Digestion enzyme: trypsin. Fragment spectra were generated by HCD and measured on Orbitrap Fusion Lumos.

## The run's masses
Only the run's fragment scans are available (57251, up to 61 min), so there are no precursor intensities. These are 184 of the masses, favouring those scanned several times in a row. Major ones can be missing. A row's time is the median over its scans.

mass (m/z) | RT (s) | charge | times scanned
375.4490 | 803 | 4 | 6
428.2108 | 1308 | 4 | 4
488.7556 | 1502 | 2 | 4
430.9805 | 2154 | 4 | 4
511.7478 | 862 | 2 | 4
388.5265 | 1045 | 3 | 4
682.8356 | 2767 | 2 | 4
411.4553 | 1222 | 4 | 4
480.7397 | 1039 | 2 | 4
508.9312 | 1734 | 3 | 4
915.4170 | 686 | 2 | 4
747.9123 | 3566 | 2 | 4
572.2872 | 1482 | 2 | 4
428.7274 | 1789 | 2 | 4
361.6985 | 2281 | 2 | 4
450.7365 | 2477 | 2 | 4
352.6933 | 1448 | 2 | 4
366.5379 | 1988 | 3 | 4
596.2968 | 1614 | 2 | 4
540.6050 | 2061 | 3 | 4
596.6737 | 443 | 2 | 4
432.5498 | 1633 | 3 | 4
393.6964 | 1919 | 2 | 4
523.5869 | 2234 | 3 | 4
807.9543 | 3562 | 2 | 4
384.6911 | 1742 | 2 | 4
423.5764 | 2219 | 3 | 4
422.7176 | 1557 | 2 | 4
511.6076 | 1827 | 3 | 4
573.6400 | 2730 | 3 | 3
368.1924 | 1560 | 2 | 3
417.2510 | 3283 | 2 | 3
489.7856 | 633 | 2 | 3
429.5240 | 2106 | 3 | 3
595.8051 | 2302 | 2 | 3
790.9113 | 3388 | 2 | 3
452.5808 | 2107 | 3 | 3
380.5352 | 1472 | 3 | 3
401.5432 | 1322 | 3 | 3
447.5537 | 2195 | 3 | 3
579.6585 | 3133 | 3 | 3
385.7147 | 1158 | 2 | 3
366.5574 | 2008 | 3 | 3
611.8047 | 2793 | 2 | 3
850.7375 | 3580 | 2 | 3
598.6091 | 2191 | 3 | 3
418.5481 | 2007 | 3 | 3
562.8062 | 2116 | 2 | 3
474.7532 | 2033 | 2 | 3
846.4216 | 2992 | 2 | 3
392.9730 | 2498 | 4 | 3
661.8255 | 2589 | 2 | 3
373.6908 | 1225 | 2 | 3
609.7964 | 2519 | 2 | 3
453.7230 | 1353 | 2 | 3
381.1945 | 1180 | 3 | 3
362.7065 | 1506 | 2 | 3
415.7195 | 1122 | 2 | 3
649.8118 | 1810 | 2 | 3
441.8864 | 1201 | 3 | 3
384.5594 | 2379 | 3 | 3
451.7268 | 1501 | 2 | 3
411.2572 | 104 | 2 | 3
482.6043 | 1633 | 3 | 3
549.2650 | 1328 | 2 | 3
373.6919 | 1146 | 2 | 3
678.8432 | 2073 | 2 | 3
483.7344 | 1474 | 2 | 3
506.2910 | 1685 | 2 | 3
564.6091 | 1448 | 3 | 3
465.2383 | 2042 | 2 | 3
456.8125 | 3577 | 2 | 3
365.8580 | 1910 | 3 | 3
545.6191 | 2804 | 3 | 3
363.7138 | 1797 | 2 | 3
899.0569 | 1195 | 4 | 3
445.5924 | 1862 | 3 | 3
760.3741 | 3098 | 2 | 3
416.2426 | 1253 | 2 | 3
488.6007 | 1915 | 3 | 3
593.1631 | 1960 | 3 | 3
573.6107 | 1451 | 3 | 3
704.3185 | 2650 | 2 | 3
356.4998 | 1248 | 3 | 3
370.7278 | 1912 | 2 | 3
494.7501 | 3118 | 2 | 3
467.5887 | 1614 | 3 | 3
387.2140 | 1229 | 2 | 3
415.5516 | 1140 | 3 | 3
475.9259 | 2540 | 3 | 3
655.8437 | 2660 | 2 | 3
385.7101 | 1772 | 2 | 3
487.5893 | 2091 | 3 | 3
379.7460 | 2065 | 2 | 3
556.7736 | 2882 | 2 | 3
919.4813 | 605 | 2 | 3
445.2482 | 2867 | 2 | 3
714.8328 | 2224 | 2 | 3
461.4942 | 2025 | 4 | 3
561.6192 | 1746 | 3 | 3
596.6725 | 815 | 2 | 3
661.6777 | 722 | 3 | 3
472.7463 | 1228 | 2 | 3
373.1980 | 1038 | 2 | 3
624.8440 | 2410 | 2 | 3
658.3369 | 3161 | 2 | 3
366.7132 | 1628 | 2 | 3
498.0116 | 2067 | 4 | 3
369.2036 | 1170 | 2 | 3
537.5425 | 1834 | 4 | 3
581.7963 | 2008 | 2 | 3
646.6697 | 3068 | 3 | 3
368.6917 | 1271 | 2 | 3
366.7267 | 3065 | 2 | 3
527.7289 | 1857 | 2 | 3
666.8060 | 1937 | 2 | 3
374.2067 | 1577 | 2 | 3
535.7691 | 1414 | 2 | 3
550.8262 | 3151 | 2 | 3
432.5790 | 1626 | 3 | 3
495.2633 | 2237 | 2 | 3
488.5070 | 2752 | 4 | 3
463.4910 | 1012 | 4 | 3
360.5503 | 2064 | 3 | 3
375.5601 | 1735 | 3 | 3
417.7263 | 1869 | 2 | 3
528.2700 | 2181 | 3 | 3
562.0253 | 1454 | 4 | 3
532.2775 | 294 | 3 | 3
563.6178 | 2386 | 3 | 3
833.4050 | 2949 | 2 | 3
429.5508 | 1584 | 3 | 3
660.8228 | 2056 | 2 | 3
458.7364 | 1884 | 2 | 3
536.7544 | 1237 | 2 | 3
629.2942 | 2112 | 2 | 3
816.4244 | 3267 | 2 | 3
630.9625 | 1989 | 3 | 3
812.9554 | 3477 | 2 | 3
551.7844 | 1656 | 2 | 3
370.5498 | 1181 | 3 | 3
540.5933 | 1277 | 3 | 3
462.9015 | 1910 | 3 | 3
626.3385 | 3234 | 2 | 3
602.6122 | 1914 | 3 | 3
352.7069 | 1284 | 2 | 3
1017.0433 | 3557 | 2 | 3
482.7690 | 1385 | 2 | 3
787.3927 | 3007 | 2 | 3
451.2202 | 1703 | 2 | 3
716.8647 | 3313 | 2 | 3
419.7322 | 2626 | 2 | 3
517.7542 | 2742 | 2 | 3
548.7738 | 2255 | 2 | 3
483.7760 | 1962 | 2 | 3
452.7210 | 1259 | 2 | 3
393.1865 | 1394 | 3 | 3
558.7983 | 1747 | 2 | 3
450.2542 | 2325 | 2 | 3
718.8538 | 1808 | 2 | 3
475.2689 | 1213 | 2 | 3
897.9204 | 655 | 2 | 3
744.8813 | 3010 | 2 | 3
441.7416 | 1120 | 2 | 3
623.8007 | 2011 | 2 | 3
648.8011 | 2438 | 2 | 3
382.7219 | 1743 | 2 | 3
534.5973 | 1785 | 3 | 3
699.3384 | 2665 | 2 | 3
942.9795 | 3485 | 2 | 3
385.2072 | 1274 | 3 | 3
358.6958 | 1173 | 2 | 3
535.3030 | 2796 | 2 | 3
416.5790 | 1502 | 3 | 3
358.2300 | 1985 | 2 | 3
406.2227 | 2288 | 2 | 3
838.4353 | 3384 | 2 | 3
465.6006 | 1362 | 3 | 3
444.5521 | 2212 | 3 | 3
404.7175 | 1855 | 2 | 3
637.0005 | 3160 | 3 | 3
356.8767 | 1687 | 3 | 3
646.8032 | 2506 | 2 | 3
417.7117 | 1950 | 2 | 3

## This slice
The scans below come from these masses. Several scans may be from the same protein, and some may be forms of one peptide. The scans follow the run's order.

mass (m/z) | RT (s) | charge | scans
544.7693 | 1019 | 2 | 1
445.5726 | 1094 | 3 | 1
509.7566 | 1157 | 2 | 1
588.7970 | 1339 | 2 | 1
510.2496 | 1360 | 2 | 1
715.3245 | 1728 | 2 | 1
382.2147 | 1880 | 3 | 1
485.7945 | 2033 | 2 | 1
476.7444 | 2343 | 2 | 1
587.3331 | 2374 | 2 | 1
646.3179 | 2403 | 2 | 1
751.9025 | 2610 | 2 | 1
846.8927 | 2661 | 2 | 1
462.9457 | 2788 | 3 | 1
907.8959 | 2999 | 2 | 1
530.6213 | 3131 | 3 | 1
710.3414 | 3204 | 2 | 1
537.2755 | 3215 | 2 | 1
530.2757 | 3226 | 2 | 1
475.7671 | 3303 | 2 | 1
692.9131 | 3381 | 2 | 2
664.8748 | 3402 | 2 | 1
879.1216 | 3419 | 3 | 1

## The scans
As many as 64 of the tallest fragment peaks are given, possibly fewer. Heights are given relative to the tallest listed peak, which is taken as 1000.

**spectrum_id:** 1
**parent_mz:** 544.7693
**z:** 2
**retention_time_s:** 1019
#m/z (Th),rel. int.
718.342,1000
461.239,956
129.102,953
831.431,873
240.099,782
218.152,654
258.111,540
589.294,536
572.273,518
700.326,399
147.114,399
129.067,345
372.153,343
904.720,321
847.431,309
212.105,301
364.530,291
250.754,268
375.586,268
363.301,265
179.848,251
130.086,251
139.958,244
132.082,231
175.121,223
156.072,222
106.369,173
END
What it could be:
- EQIEQGADAK (99%)
Annotation:
* 129.067 = GA internal
* 129.102 = y(1)-H2O
* 130.086 = y(1)-NH3
* 147.114 = y(1)
* 218.152 = y(2)
* 240.099 = b(2)-H2O
* 258.111 = b(2)
* 372.153 = QGAD internal
* 461.239 = y(5)
* 572.273 = y(6)-NH3
* 589.294 = y(6)
* 700.326 = y(7)-H2O
* 718.342 = y(7)
* 831.431 = y(8)

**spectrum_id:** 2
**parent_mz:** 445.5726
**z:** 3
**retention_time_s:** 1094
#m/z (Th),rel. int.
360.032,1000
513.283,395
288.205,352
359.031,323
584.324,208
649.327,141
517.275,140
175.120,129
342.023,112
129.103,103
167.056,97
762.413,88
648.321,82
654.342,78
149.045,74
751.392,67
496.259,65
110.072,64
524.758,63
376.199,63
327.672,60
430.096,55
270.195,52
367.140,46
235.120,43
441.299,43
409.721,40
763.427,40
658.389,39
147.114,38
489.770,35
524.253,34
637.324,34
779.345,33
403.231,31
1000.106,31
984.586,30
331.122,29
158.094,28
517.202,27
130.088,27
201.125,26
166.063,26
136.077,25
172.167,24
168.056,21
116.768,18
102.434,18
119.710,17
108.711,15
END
What it could be:
- RLQDAPHNDLR (99%)
Annotation:
* 110.072 = immonium H
* 158.094 = y(1)-NH3
* 175.120 = y(1)
* 270.195 = b(2)
* 288.205 = y(2)
* 327.672 = y(5)^2
* 367.140 = HND internal
* 376.199 = y(6)^2
* 403.231 = y(3)
* 409.721 = b(7)^2
* 496.259 = b(4)-NH3
* 513.283 = b(4)
* 517.275 = y(4)
* 524.253 = b(9)^2
* 584.324 = b(5)
* 654.342 = y(5)
* 751.392 = y(6)

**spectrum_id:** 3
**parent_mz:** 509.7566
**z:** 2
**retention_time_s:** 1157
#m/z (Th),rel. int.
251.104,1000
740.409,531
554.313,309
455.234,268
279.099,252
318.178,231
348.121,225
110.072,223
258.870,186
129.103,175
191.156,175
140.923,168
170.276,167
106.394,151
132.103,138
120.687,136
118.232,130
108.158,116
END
What it could be:
- DYSVVHNGK (99%)
Annotation:
* 110.072 = immonium H
* 129.103 = y(1)-H2O
* 251.104 = a(2)
* 279.099 = b(2)
* 318.178 = y(3)
* 348.121 = b(3)-H2O
* 455.234 = y(4)
* 554.313 = y(5)
* 740.409 = y(7)

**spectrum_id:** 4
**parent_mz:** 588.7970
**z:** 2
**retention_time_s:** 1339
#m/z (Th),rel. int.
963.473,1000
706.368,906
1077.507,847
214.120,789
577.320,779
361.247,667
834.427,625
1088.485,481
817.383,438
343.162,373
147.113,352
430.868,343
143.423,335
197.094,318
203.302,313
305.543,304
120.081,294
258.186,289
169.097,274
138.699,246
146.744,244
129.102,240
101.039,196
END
What it could be:
- VNEQESQ(+0.98)TLK (98%)
Annotation:
* 129.102 = y(1)-H2O
* 147.113 = y(1)
* 197.094 = b(2)-NH3
* 214.120 = b(2)
* 343.162 = b(3)
* 361.247 = y(3)
* 577.320 = y(5)
* 706.368 = y(6)
* 817.383 = y(7)-NH3
* 834.427 = y(7)
* 963.473 = y(8)
* 1077.507 = y(9)

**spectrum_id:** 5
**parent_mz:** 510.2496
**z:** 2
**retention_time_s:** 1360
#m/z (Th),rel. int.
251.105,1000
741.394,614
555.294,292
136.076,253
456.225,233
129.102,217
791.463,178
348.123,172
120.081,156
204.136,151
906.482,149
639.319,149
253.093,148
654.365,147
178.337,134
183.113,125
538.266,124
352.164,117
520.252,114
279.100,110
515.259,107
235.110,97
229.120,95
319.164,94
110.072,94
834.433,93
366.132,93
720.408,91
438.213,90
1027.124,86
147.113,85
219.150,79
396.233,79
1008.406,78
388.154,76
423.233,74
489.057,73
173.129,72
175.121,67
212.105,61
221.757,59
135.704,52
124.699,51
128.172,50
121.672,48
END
Compared with scan 3, this peptide measures about 0.99 Da heavier. Recurring here: scan 3's b(2). Moved by the same mass: that scan's y(3) to 319.164, y(4) to 456.225, y(5) to 555.294, y(7) to 741.394.
What it could be:
- DYSVVHN(+0.98)GK (99%)
Annotation:
* 110.072 = immonium H
* 129.102 = y(1)-H2O
* 136.076 = immonium Y
* 147.113 = y(1)
* 204.136 = y(2)
* 251.105 = a(2)
* 279.100 = b(2)
* 319.164 = y(3)
* 348.123 = b(3)-H2O
* 352.164 = VHN(+0.98) internal
* 366.132 = b(3)
* 438.213 = y(4)-H2O
* 456.225 = y(4)
* 538.266 = y(5)-NH3
* 555.294 = y(5)
* 654.365 = y(6)
* 741.394 = y(7)

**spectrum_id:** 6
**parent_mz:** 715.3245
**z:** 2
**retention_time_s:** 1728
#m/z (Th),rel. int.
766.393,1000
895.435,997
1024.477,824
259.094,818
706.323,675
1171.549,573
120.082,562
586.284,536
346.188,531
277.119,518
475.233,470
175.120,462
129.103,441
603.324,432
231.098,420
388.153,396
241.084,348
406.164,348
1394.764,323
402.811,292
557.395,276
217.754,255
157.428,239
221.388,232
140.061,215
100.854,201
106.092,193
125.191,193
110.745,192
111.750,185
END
What it could be:
- EEFEEYKEGNR (99%)
Annotation:
* 120.082 = immonium F
* 175.120 = y(1)
* 231.098 = a(2)
* 241.084 = b(2)-H2O
* 259.094 = b(2)
* 277.119 = EF internal
* 346.188 = y(3)
* 388.153 = b(3)-H2O
* 406.164 = b(3)
* 475.233 = y(4)
* 586.284 = y(9)^2
* 603.324 = y(5)
* 706.323 = parent-H2O^2
* 766.393 = y(6)
* 895.435 = y(7)
* 1024.477 = y(8)
* 1171.549 = y(9)

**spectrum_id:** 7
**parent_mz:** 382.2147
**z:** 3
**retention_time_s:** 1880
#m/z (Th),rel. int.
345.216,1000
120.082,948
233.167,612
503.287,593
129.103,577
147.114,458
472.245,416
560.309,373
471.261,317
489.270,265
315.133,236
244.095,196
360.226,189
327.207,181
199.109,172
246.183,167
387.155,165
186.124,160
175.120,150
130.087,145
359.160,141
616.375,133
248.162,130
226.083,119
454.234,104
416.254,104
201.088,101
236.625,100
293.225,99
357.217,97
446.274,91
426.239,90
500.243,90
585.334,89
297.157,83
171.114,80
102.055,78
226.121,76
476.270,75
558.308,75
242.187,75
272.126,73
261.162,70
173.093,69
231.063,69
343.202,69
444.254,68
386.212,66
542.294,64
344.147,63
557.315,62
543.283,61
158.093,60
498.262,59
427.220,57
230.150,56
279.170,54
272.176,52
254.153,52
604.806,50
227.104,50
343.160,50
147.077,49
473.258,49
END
What it could be:
- LKDDLAENVK (99%)
Annotation:
* 102.055 = immonium E
* 129.103 = y(1)-H2O
* 130.087 = y(1)-NH3
* 147.114 = y(1)
* 236.625 = b(4)^2
* 242.187 = b(2)
* 246.183 = y(2)
* 315.133 = AEN internal
* 343.202 = y(3)-NH3
* 344.147 = DDL internal
* 357.217 = b(3)
* 359.160 = KDD internal
* 360.226 = y(3)
* 454.234 = b(4)-H2O
* 471.261 = y(4)-H2O
* 472.245 = b(4)
* 489.270 = y(4)
* 542.294 = y(5)-H2O
* 543.283 = y(5)-NH3
* 560.309 = y(5)
* 585.334 = b(5)

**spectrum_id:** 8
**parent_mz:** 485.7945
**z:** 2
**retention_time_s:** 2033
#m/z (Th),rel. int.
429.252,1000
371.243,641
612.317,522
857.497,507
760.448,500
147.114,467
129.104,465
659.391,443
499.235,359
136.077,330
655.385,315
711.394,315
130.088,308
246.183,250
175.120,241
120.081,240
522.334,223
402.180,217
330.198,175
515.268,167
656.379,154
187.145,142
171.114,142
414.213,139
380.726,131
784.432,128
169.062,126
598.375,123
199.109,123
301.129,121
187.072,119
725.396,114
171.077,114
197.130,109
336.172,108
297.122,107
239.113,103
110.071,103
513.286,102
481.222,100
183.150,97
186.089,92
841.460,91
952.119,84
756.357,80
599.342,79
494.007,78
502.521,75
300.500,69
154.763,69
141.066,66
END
What it could be:
- IPTHYIVK (99%)
Annotation:
* 110.071 = immonium H
* 129.104 = y(1)-H2O
* 130.088 = y(1)-NH3
* 136.077 = immonium Y
* 147.114 = y(1)
* 171.114 = PT-CO internal
* 183.150 = a(2)
* 199.109 = PT internal
* 246.183 = y(2)
* 301.129 = HY internal
* 330.198 = y(5)^2
* 336.172 = PTH internal
* 380.726 = y(6)^2
* 402.180 = THY internal
* 429.252 = y(7)^2
* 499.235 = PTHY internal
* 513.286 = HYIV internal
* 515.268 = THYI internal
* 522.334 = y(4)
* 612.317 = b(5)
* 659.391 = y(5)
* 711.394 = PTHYIV internal
* 725.396 = b(6)
* 760.448 = y(6)
* 857.497 = y(7)

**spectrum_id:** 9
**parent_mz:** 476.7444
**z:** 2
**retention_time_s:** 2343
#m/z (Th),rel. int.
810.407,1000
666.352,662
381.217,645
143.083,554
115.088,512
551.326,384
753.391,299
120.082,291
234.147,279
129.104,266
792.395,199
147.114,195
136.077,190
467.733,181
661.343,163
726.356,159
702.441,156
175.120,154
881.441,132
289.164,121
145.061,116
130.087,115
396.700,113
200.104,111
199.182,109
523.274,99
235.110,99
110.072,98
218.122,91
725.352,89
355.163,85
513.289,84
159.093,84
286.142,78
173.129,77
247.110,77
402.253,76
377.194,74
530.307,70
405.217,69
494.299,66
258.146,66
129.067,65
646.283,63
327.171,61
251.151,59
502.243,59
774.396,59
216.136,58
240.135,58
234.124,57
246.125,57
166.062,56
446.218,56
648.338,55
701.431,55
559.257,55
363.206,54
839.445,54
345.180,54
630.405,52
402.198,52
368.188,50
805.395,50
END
What it could be:
- AAGSDGIFSK (99%)
Annotation:
* 115.088 = a(2)
* 120.082 = immonium F
* 129.067 = AG internal
* 129.104 = y(1)-H2O
* 130.087 = y(1)-NH3
* 143.083 = b(2)
* 145.061 = GS internal
* 147.114 = y(1)
* 200.104 = b(3)
* 216.136 = y(2)-H2O
* 234.147 = y(2)
* 235.110 = FS internal
* 286.142 = DGI internal
* 363.206 = y(3)-H2O
* 368.188 = y(7)-H2O^2
* 377.194 = y(7)^2
* 381.217 = y(3)
* 396.700 = y(8)-H2O^2
* 405.217 = GIFS internal
* 494.299 = y(4)
* 551.326 = y(5)
* 648.338 = y(6)-H2O
* 666.352 = y(6)
* 753.391 = y(7)
* 792.395 = y(8)-H2O
* 810.407 = y(8)
* 881.441 = y(9)

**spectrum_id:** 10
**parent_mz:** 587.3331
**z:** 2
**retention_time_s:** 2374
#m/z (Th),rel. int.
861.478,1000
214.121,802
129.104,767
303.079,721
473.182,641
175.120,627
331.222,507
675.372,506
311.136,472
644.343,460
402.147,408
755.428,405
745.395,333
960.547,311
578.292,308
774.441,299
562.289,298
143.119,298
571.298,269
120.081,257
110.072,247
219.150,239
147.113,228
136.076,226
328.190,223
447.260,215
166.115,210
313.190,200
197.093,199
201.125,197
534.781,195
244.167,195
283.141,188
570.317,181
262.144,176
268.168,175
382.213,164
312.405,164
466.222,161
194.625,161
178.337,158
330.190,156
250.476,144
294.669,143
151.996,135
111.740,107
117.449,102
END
What it could be:
- VNVSVLDGKDK (99%)
Annotation:
* 129.104 = y(1)-H2O
* 147.113 = y(1)
* 197.093 = b(2)-NH3
* 214.121 = b(2)
* 262.144 = y(2)
* 313.190 = b(3)
* 328.190 = VLD internal
* 382.213 = b(4)-H2O
* 447.260 = y(4)
* 562.289 = y(5)
* 675.372 = y(6)
* 774.441 = y(7)
* 861.478 = y(8)
* 960.547 = y(9)

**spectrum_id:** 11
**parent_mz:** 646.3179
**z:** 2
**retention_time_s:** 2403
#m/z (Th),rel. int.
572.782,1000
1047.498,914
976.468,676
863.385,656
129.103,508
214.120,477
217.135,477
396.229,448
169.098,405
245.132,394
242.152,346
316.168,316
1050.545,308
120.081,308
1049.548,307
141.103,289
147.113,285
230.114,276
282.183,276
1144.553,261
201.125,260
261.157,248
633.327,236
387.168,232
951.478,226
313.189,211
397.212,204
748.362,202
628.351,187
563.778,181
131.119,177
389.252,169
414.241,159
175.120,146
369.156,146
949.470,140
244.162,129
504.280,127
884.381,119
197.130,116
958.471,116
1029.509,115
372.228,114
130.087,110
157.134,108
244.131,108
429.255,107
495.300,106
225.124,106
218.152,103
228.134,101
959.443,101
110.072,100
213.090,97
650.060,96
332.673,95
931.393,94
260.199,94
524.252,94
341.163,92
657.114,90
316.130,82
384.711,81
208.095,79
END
What it could be:
- FPALDDEDKNK (99%)
Annotation:
* 120.081 = immonium F
* 129.103 = y(1)-H2O
* 130.087 = y(1)-NH3
* 141.103 = PA-CO internal
* 147.113 = y(1)
* 169.098 = PA internal
* 217.135 = a(2)
* 244.131 = y(2)-NH3
* 245.132 = b(2)
* 261.157 = y(2)
* 282.183 = PAL internal
* 316.168 = b(3)
* 372.228 = y(3)-NH3
* 389.252 = y(3)
* 397.212 = PALD internal
* 429.255 = b(4)
* 504.280 = y(4)
* 524.252 = y(9)^2
* 563.778 = y(10)-H2O^2
* 572.782 = y(10)^2
* 633.327 = y(5)
* 748.362 = y(6)
* 863.385 = y(7)
* 958.471 = y(8)-H2O
* 959.443 = y(8)-NH3
* 976.468 = y(8)
* 1029.509 = y(9)-H2O
* 1047.498 = y(9)
* 1144.553 = y(10)

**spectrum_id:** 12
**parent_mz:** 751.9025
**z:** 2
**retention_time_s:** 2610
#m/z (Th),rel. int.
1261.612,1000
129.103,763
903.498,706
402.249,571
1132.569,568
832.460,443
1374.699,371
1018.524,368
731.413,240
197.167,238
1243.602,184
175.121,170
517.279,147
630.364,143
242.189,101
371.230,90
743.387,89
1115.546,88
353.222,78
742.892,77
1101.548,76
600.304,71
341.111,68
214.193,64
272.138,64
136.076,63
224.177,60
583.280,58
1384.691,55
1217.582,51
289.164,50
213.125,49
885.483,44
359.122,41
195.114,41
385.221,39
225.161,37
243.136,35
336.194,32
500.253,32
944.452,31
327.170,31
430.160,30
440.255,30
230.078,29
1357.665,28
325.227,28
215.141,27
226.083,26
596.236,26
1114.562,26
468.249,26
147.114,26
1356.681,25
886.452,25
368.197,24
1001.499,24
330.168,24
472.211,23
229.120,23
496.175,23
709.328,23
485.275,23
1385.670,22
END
What it could be:
- KIENDATTLDLNR (99%)
Annotation:
* 175.121 = y(1)
* 214.193 = a(2)
* 215.141 = TL internal
* 224.177 = b(2)-H2O
* 225.161 = b(2)-NH3
* 229.120 = LD internal
* 230.078 = ND internal
* 242.189 = b(2)
* 243.136 = IE internal
* 272.138 = y(2)-NH3
* 289.164 = y(2)
* 327.170 = b(6)-H2O^2
* 330.168 = TLD internal
* 341.111 = END-H2O internal
* 353.222 = b(3)-H2O
* 359.122 = END internal
* 371.230 = b(3)
* 385.221 = y(3)-NH3
* 402.249 = y(3)
* 430.160 = ENDA internal
* 468.249 = b(4)-NH3
* 472.211 = IEND internal
* 485.275 = b(4)
* 500.253 = y(4)-NH3
* 517.279 = y(4)
* 583.280 = b(5)-NH3
* 600.304 = b(5)
* 630.364 = y(5)
* 731.413 = y(6)
* 742.892 = parent-H2O^2
* 743.387 = parent-NH3^2
* 832.460 = y(7)
* 885.483 = y(8)-H2O
* 903.498 = y(8)
* 1001.499 = y(9)-NH3
* 1018.524 = y(9)
* 1101.548 = b(10)
* 1114.562 = y(10)-H2O
* 1115.546 = y(10)-NH3
* 1132.569 = y(10)
* 1243.602 = y(11)-H2O
* 1261.612 = y(11)
* 1356.681 = y(12)-H2O
* 1357.665 = y(12)-NH3
* 1374.699 = y(12)

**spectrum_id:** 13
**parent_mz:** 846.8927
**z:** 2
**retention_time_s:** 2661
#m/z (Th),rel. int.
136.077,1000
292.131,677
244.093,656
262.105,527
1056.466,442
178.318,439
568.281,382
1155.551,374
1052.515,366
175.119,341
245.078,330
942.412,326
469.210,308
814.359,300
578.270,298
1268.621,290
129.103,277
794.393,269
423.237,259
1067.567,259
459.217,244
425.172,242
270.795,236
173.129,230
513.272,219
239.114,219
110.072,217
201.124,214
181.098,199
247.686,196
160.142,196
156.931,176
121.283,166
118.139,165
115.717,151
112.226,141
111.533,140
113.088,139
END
What it could be:
- KTNDEPEQNVIYQD (99%)
Annotation:
* 136.077 = immonium Y
* 244.093 = y(2)-H2O
* 245.078 = y(2)-NH3
* 262.105 = y(2)
* 292.131 = YQ internal
* 425.172 = y(3)
* 459.217 = b(4)
* 469.210 = PEQN internal
* 578.270 = b(10)^2
* 814.359 = b(7)
* 942.412 = b(8)
* 1056.466 = b(9)
* 1155.551 = b(10)
* 1268.621 = b(11)

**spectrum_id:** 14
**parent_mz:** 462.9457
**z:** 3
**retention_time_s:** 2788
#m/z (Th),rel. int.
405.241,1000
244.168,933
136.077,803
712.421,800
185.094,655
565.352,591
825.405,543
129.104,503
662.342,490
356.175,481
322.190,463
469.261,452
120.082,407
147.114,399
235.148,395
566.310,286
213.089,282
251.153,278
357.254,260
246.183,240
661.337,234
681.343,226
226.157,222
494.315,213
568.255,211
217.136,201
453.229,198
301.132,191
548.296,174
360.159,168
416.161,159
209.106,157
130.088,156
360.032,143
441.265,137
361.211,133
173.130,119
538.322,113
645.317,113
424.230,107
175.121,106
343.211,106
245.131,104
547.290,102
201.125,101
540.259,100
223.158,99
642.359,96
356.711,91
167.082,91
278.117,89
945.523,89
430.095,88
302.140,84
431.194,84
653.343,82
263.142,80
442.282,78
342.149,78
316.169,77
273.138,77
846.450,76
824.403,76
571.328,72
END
What it could be:
- KISIVASHGIFSK (70%)
- KTTTQSLRGGLPK (5%)
Different peptides fit this precursor.
Annotation (first sequence):
* 120.082 = immonium F
* 129.104 = y(1)-H2O
* 130.088 = y(1)-NH3
* 147.114 = y(1)
* 846.450 = y(8)
* 945.523 = y(9)

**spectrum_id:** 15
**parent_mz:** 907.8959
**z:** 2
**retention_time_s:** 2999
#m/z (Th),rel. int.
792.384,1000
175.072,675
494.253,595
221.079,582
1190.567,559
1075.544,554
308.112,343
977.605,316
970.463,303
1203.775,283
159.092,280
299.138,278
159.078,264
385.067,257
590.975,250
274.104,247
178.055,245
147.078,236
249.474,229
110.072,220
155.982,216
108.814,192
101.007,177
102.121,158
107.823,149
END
What it could be:
- WVAHPSNPSVDMGESSD (90%)
Annotation:
* 110.072 = immonium H
* 147.078 = SS-CO internal
* 159.092 = immonium W
* 175.072 = SS internal
* 221.079 = y(2)
* 274.104 = GES internal
* 299.138 = PSN internal
* 308.112 = y(3)
* 494.253 = b(4)
* 792.384 = b(7)
* 1075.544 = b(10)
* 1190.567 = b(11)

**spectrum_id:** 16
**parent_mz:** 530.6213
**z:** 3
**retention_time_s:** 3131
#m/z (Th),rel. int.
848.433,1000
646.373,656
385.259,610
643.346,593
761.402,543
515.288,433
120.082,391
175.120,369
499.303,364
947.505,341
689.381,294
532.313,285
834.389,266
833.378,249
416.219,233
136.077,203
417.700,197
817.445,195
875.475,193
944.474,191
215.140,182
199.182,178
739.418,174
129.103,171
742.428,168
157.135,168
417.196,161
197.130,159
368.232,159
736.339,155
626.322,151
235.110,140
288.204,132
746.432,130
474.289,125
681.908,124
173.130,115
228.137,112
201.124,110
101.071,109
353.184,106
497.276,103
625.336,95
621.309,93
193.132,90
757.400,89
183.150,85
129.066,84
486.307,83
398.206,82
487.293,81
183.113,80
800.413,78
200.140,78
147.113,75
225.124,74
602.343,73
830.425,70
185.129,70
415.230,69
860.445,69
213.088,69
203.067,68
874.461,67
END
What it could be:
- KASEVQVSDFNPIR (99%)
Annotation:
* 101.071 = immonium Q
* 120.082 = immonium F
* 175.120 = y(1)
* 183.113 = b(2)-NH3
* 193.132 = y(3)^2
* 200.140 = b(2)
* 203.067 = SD internal
* 228.137 = VQ internal
* 288.204 = y(2)
* 368.232 = y(3)-NH3
* 385.259 = y(3)
* 398.206 = b(4)-H2O
* 415.230 = b(8)^2
* 416.219 = b(4)
* 487.293 = a(5)
* 497.276 = b(5)-H2O
* 499.303 = y(4)
* 515.288 = b(5)
* 625.336 = b(6)-H2O
* 626.322 = b(6)-NH3
* 643.346 = b(6)
* 646.373 = y(5)
* 761.402 = y(6)
* 830.425 = y(7)-H2O
* 848.433 = y(7)
* 944.474 = b(9)
* 947.505 = y(8)

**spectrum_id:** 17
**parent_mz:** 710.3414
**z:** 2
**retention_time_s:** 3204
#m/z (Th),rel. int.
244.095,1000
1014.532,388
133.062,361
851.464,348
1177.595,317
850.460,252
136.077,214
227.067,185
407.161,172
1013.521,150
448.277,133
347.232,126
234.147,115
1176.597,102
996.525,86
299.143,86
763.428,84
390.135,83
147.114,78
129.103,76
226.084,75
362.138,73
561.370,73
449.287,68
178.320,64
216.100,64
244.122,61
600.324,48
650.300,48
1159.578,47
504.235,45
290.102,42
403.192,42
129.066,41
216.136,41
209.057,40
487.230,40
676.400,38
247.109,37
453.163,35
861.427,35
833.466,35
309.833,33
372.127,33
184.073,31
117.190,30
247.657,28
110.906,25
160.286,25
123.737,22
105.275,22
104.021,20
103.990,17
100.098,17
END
What it could be:
- DQYYSSDITLSK (99%)
Annotation:
* 129.103 = y(1)-H2O
* 136.077 = immonium Y
* 147.114 = y(1)
* 216.100 = a(2)
* 216.136 = y(2)-H2O
* 226.084 = b(2)-H2O
* 227.067 = b(2)-NH3
* 234.147 = y(2)
* 244.095 = b(2)
* 290.102 = SSD internal
* 347.232 = y(3)
* 390.135 = b(3)-NH3
* 407.161 = b(3)
* 448.277 = y(4)
* 561.370 = y(5)
* 676.400 = y(6)
* 763.428 = y(7)
* 850.460 = y(8)
* 1013.521 = y(9)
* 1159.578 = y(10)-NH3
* 1176.597 = y(10)

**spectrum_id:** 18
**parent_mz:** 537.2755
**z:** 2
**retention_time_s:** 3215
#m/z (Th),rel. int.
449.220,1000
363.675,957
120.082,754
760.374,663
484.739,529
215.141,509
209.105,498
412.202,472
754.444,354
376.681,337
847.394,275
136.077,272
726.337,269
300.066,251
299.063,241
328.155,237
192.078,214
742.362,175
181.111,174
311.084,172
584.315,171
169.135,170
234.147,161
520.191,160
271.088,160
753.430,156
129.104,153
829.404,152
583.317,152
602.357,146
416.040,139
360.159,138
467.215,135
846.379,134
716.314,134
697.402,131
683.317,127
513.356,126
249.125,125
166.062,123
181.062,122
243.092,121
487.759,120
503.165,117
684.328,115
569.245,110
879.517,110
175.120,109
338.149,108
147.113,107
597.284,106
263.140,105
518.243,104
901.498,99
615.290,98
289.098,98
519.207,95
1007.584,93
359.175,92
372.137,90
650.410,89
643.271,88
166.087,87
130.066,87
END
What it could be:
- GDFGISYVSK isolated at M+1 (40%)
Annotation:
* 120.082 = immonium F
* 129.104 = y(1)-H2O
* 136.077 = immonium Y
* 147.113 = y(1)
* 234.147 = y(2)
* 583.317 = y(5)
* 584.315 = y(5) iso1

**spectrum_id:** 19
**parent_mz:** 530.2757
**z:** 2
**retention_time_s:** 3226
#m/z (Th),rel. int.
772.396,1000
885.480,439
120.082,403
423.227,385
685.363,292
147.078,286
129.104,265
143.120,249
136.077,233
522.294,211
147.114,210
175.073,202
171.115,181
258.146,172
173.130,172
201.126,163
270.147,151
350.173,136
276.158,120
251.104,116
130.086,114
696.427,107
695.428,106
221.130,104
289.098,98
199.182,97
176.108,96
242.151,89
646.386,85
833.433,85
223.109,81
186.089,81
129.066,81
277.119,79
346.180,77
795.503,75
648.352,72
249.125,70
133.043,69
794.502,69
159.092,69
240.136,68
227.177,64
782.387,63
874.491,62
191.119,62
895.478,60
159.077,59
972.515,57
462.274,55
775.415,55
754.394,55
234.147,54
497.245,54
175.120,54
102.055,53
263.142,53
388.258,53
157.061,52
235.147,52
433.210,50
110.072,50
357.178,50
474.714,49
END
What it could be:
- SSLSYVFEK (99%)
Annotation:
* 102.055 = immonium E
* 120.082 = immonium F
* 129.104 = y(1)-H2O
* 130.086 = y(1)-NH3
* 136.077 = immonium Y
* 147.078 = a(2)
* 147.114 = y(1)
* 157.061 = b(2)-H2O
* 173.130 = SL-CO internal
* 175.073 = b(2)
* 201.126 = SL internal
* 223.109 = SY-CO internal
* 235.147 = YV-CO internal
* 249.125 = FE-CO internal
* 251.104 = SY internal
* 258.146 = y(2)-H2O
* 263.142 = YV internal
* 270.147 = b(3)-H2O
* 276.158 = y(2)
* 277.119 = FE internal
* 350.173 = SYV internal
* 357.178 = b(4)-H2O
* 423.227 = y(3)
* 497.245 = SYVF internal
* 522.294 = y(4)
* 685.363 = y(5)
* 772.396 = y(6)
* 885.480 = y(7)
* 972.515 = y(8)

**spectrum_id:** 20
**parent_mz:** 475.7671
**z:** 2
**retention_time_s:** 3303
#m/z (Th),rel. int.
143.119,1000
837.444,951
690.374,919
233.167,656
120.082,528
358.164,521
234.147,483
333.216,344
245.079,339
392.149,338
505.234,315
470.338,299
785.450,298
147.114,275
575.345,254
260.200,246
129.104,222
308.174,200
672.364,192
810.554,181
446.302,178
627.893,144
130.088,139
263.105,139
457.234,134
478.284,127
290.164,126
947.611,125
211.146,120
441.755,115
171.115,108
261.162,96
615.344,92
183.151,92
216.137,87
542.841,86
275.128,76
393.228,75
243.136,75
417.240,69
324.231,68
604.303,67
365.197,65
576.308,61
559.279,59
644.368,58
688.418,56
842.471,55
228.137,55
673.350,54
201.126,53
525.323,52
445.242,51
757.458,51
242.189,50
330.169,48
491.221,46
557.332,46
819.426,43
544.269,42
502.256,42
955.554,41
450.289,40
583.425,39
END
What it could be:
- IFDELVSK (99%)
Annotation:
* 120.082 = immonium F
* 129.104 = y(1)-H2O
* 130.088 = y(1)-NH3
* 147.114 = y(1)
* 216.137 = y(2)-H2O
* 233.167 = a(2)
* 234.147 = y(2)
* 243.136 = EL internal
* 245.079 = DE internal
* 261.162 = b(2)
* 263.105 = FD internal
* 333.216 = y(3)
* 358.164 = DEL internal
* 392.149 = FDE internal
* 446.302 = y(4)
* 457.234 = DELV internal
* 505.234 = b(4)
* 557.332 = y(5)-H2O
* 575.345 = y(5)
* 672.364 = y(6)-H2O
* 673.350 = y(6)-NH3
* 690.374 = y(6)
* 819.426 = y(7)-H2O
* 837.444 = y(7)
Probably co-isolated: GIGIHHGGLLPILK/3 at m/z 475.64, with b(2) 171.115, b(3) 228.137, y(2) 260.200, y(4) 470.338, b(5) 478.284, y(5) 583.425, b(6) 615.344, y(8) 810.554, b(9) 842.471, y(9) 947.611, b(10) 955.554

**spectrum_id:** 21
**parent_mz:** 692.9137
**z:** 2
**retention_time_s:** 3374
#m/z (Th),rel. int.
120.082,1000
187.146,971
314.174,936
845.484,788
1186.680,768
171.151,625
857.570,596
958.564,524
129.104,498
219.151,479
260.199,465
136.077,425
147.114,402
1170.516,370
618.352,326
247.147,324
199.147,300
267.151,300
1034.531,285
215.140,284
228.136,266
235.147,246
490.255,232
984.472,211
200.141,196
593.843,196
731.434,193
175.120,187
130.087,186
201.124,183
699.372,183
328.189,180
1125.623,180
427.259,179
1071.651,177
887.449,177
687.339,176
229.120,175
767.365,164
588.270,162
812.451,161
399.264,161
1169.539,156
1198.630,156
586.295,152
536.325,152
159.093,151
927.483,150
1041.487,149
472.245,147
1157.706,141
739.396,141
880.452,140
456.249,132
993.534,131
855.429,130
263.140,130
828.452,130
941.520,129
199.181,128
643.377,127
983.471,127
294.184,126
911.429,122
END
What it could be:
- VVDLINIKDDLK (99%)
Annotation:
* 129.104 = y(1)-H2O
* 130.087 = y(1)-NH3
* 147.114 = y(1)
* 171.151 = a(2)
* 199.147 = b(2)
* 200.141 = IN-CO internal
* 201.124 = DL-CO internal
* 228.136 = IN internal
* 229.120 = DL internal
* 260.199 = y(2)
* 314.174 = b(3)
* 328.189 = VDL internal
* 399.264 = a(4)
* 427.259 = b(4)
* 456.249 = DLIN internal
* 472.245 = y(4)-H2O
* 490.255 = y(4)
* 536.325 = y(9)^2
* 593.843 = y(10)^2
* 618.352 = y(5)
* 643.377 = y(11)^2
* 731.434 = y(6)
* 828.452 = y(7)-NH3
* 845.484 = y(7)
* 958.564 = y(8)
* 1071.651 = y(9)
* 1125.623 = b(10)
* 1186.680 = y(10)

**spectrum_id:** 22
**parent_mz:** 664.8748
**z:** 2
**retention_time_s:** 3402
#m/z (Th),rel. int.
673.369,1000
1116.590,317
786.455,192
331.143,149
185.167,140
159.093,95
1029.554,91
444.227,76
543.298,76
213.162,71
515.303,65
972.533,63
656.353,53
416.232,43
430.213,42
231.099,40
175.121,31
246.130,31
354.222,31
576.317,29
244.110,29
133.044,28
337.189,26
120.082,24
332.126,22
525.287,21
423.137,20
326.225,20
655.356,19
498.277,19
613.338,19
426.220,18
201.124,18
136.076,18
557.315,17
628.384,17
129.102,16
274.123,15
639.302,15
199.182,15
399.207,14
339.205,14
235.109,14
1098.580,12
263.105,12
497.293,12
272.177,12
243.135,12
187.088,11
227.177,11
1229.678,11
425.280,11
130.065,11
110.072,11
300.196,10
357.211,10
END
What it could be:
- VLSGWIPGSGSLR (99%)
Annotation:
* 159.093 = immonium W
* 175.121 = y(1)
* 185.167 = a(2)
* 201.124 = LS internal
* 213.162 = b(2)
* 244.110 = GW internal
* 300.196 = b(3)
* 331.143 = SGW internal
* 337.189 = y(7)^2
* 339.205 = b(4)-H2O
* 357.211 = b(4)
* 444.227 = LSGW internal
* 515.303 = a(5)
* 525.287 = b(5)-H2O
* 543.298 = b(5)
* 576.317 = y(6)
* 655.356 = y(7)-H2O
* 673.369 = y(7)
* 786.455 = y(8)
* 972.533 = y(9)
* 1029.554 = y(10)
* 1098.580 = y(11)-H2O
* 1116.590 = y(11)
* 1229.678 = y(12)

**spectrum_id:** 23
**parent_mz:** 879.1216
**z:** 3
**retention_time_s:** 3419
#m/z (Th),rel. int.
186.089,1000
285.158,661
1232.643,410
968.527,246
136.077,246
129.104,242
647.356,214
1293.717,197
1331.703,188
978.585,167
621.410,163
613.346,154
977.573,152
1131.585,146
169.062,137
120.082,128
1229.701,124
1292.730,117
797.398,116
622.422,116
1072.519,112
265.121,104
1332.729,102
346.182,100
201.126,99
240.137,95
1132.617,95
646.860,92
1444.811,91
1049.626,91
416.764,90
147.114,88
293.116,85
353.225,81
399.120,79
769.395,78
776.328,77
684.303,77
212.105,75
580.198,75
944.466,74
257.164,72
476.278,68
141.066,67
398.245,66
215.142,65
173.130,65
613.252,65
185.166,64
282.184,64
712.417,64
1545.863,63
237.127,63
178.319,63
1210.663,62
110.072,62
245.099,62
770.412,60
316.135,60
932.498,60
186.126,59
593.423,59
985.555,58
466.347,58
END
What it could be:
- ANVIYEGDDLTLVTYGAQVHDTIK (90%)
Annotation:
* 110.072 = immonium H
* 129.104 = y(1)-H2O
* 136.077 = immonium Y
* 147.114 = y(1)
* 169.062 = b(2)-NH3
* 173.130 = VT-CO internal
* 186.089 = b(2)
* 201.126 = VT internal
* 215.142 = LT internal
* 237.127 = TY-CO internal
* 257.164 = a(3)
* 265.121 = TY internal
* 285.158 = b(3)
* 293.116 = YE internal
* 398.245 = b(4)
* 476.278 = y(4)
* 613.346 = y(5)
* 712.417 = y(6)
* 968.527 = y(9)
* 1072.519 = b(10)-H2O
* 1131.585 = y(10)
* 1232.643 = y(11)
* 1331.703 = y(12)
* 1444.811 = y(13)
* 1545.863 = y(14)

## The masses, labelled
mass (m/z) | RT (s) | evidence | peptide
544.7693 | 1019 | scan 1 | EQIEQGADAK
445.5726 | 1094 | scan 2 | RLQDAPHNDLR
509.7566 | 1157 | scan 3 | DYSVVHNGK
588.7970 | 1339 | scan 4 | VNEQESQ(+0.98)TLK
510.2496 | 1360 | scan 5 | DYSVVHN(+0.98)GK
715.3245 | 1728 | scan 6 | EEFEEYKEGNR
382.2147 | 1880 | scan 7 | LKDDLAENVK
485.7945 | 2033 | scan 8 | IPTHYIVK
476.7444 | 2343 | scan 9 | AAGSDGIFSK
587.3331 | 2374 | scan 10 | VNVSVLDGKDK
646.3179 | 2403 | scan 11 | FPALDDEDKNK
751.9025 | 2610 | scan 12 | KIENDATTLDLNR
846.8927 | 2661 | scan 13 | KTNDEPEQNVIYQD
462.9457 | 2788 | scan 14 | KISIVASHGIFSK (uncertain)
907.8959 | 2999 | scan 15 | WVAHPSNPSVDMGESSD
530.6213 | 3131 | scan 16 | KASEVQVSDFNPIR
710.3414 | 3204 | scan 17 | DQYYSSDITLSK
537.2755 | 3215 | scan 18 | GDFGISYVSK isolated at M+1 (only a guess)
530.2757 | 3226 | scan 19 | SSLSYVFEK
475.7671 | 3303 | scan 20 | IFDELVSK
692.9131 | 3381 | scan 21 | VVDLINIKDDLK
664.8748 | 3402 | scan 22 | VLSGWIPGSGSLR
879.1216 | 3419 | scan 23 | ANVIYEGDDLTLVTYGAQVHDTIK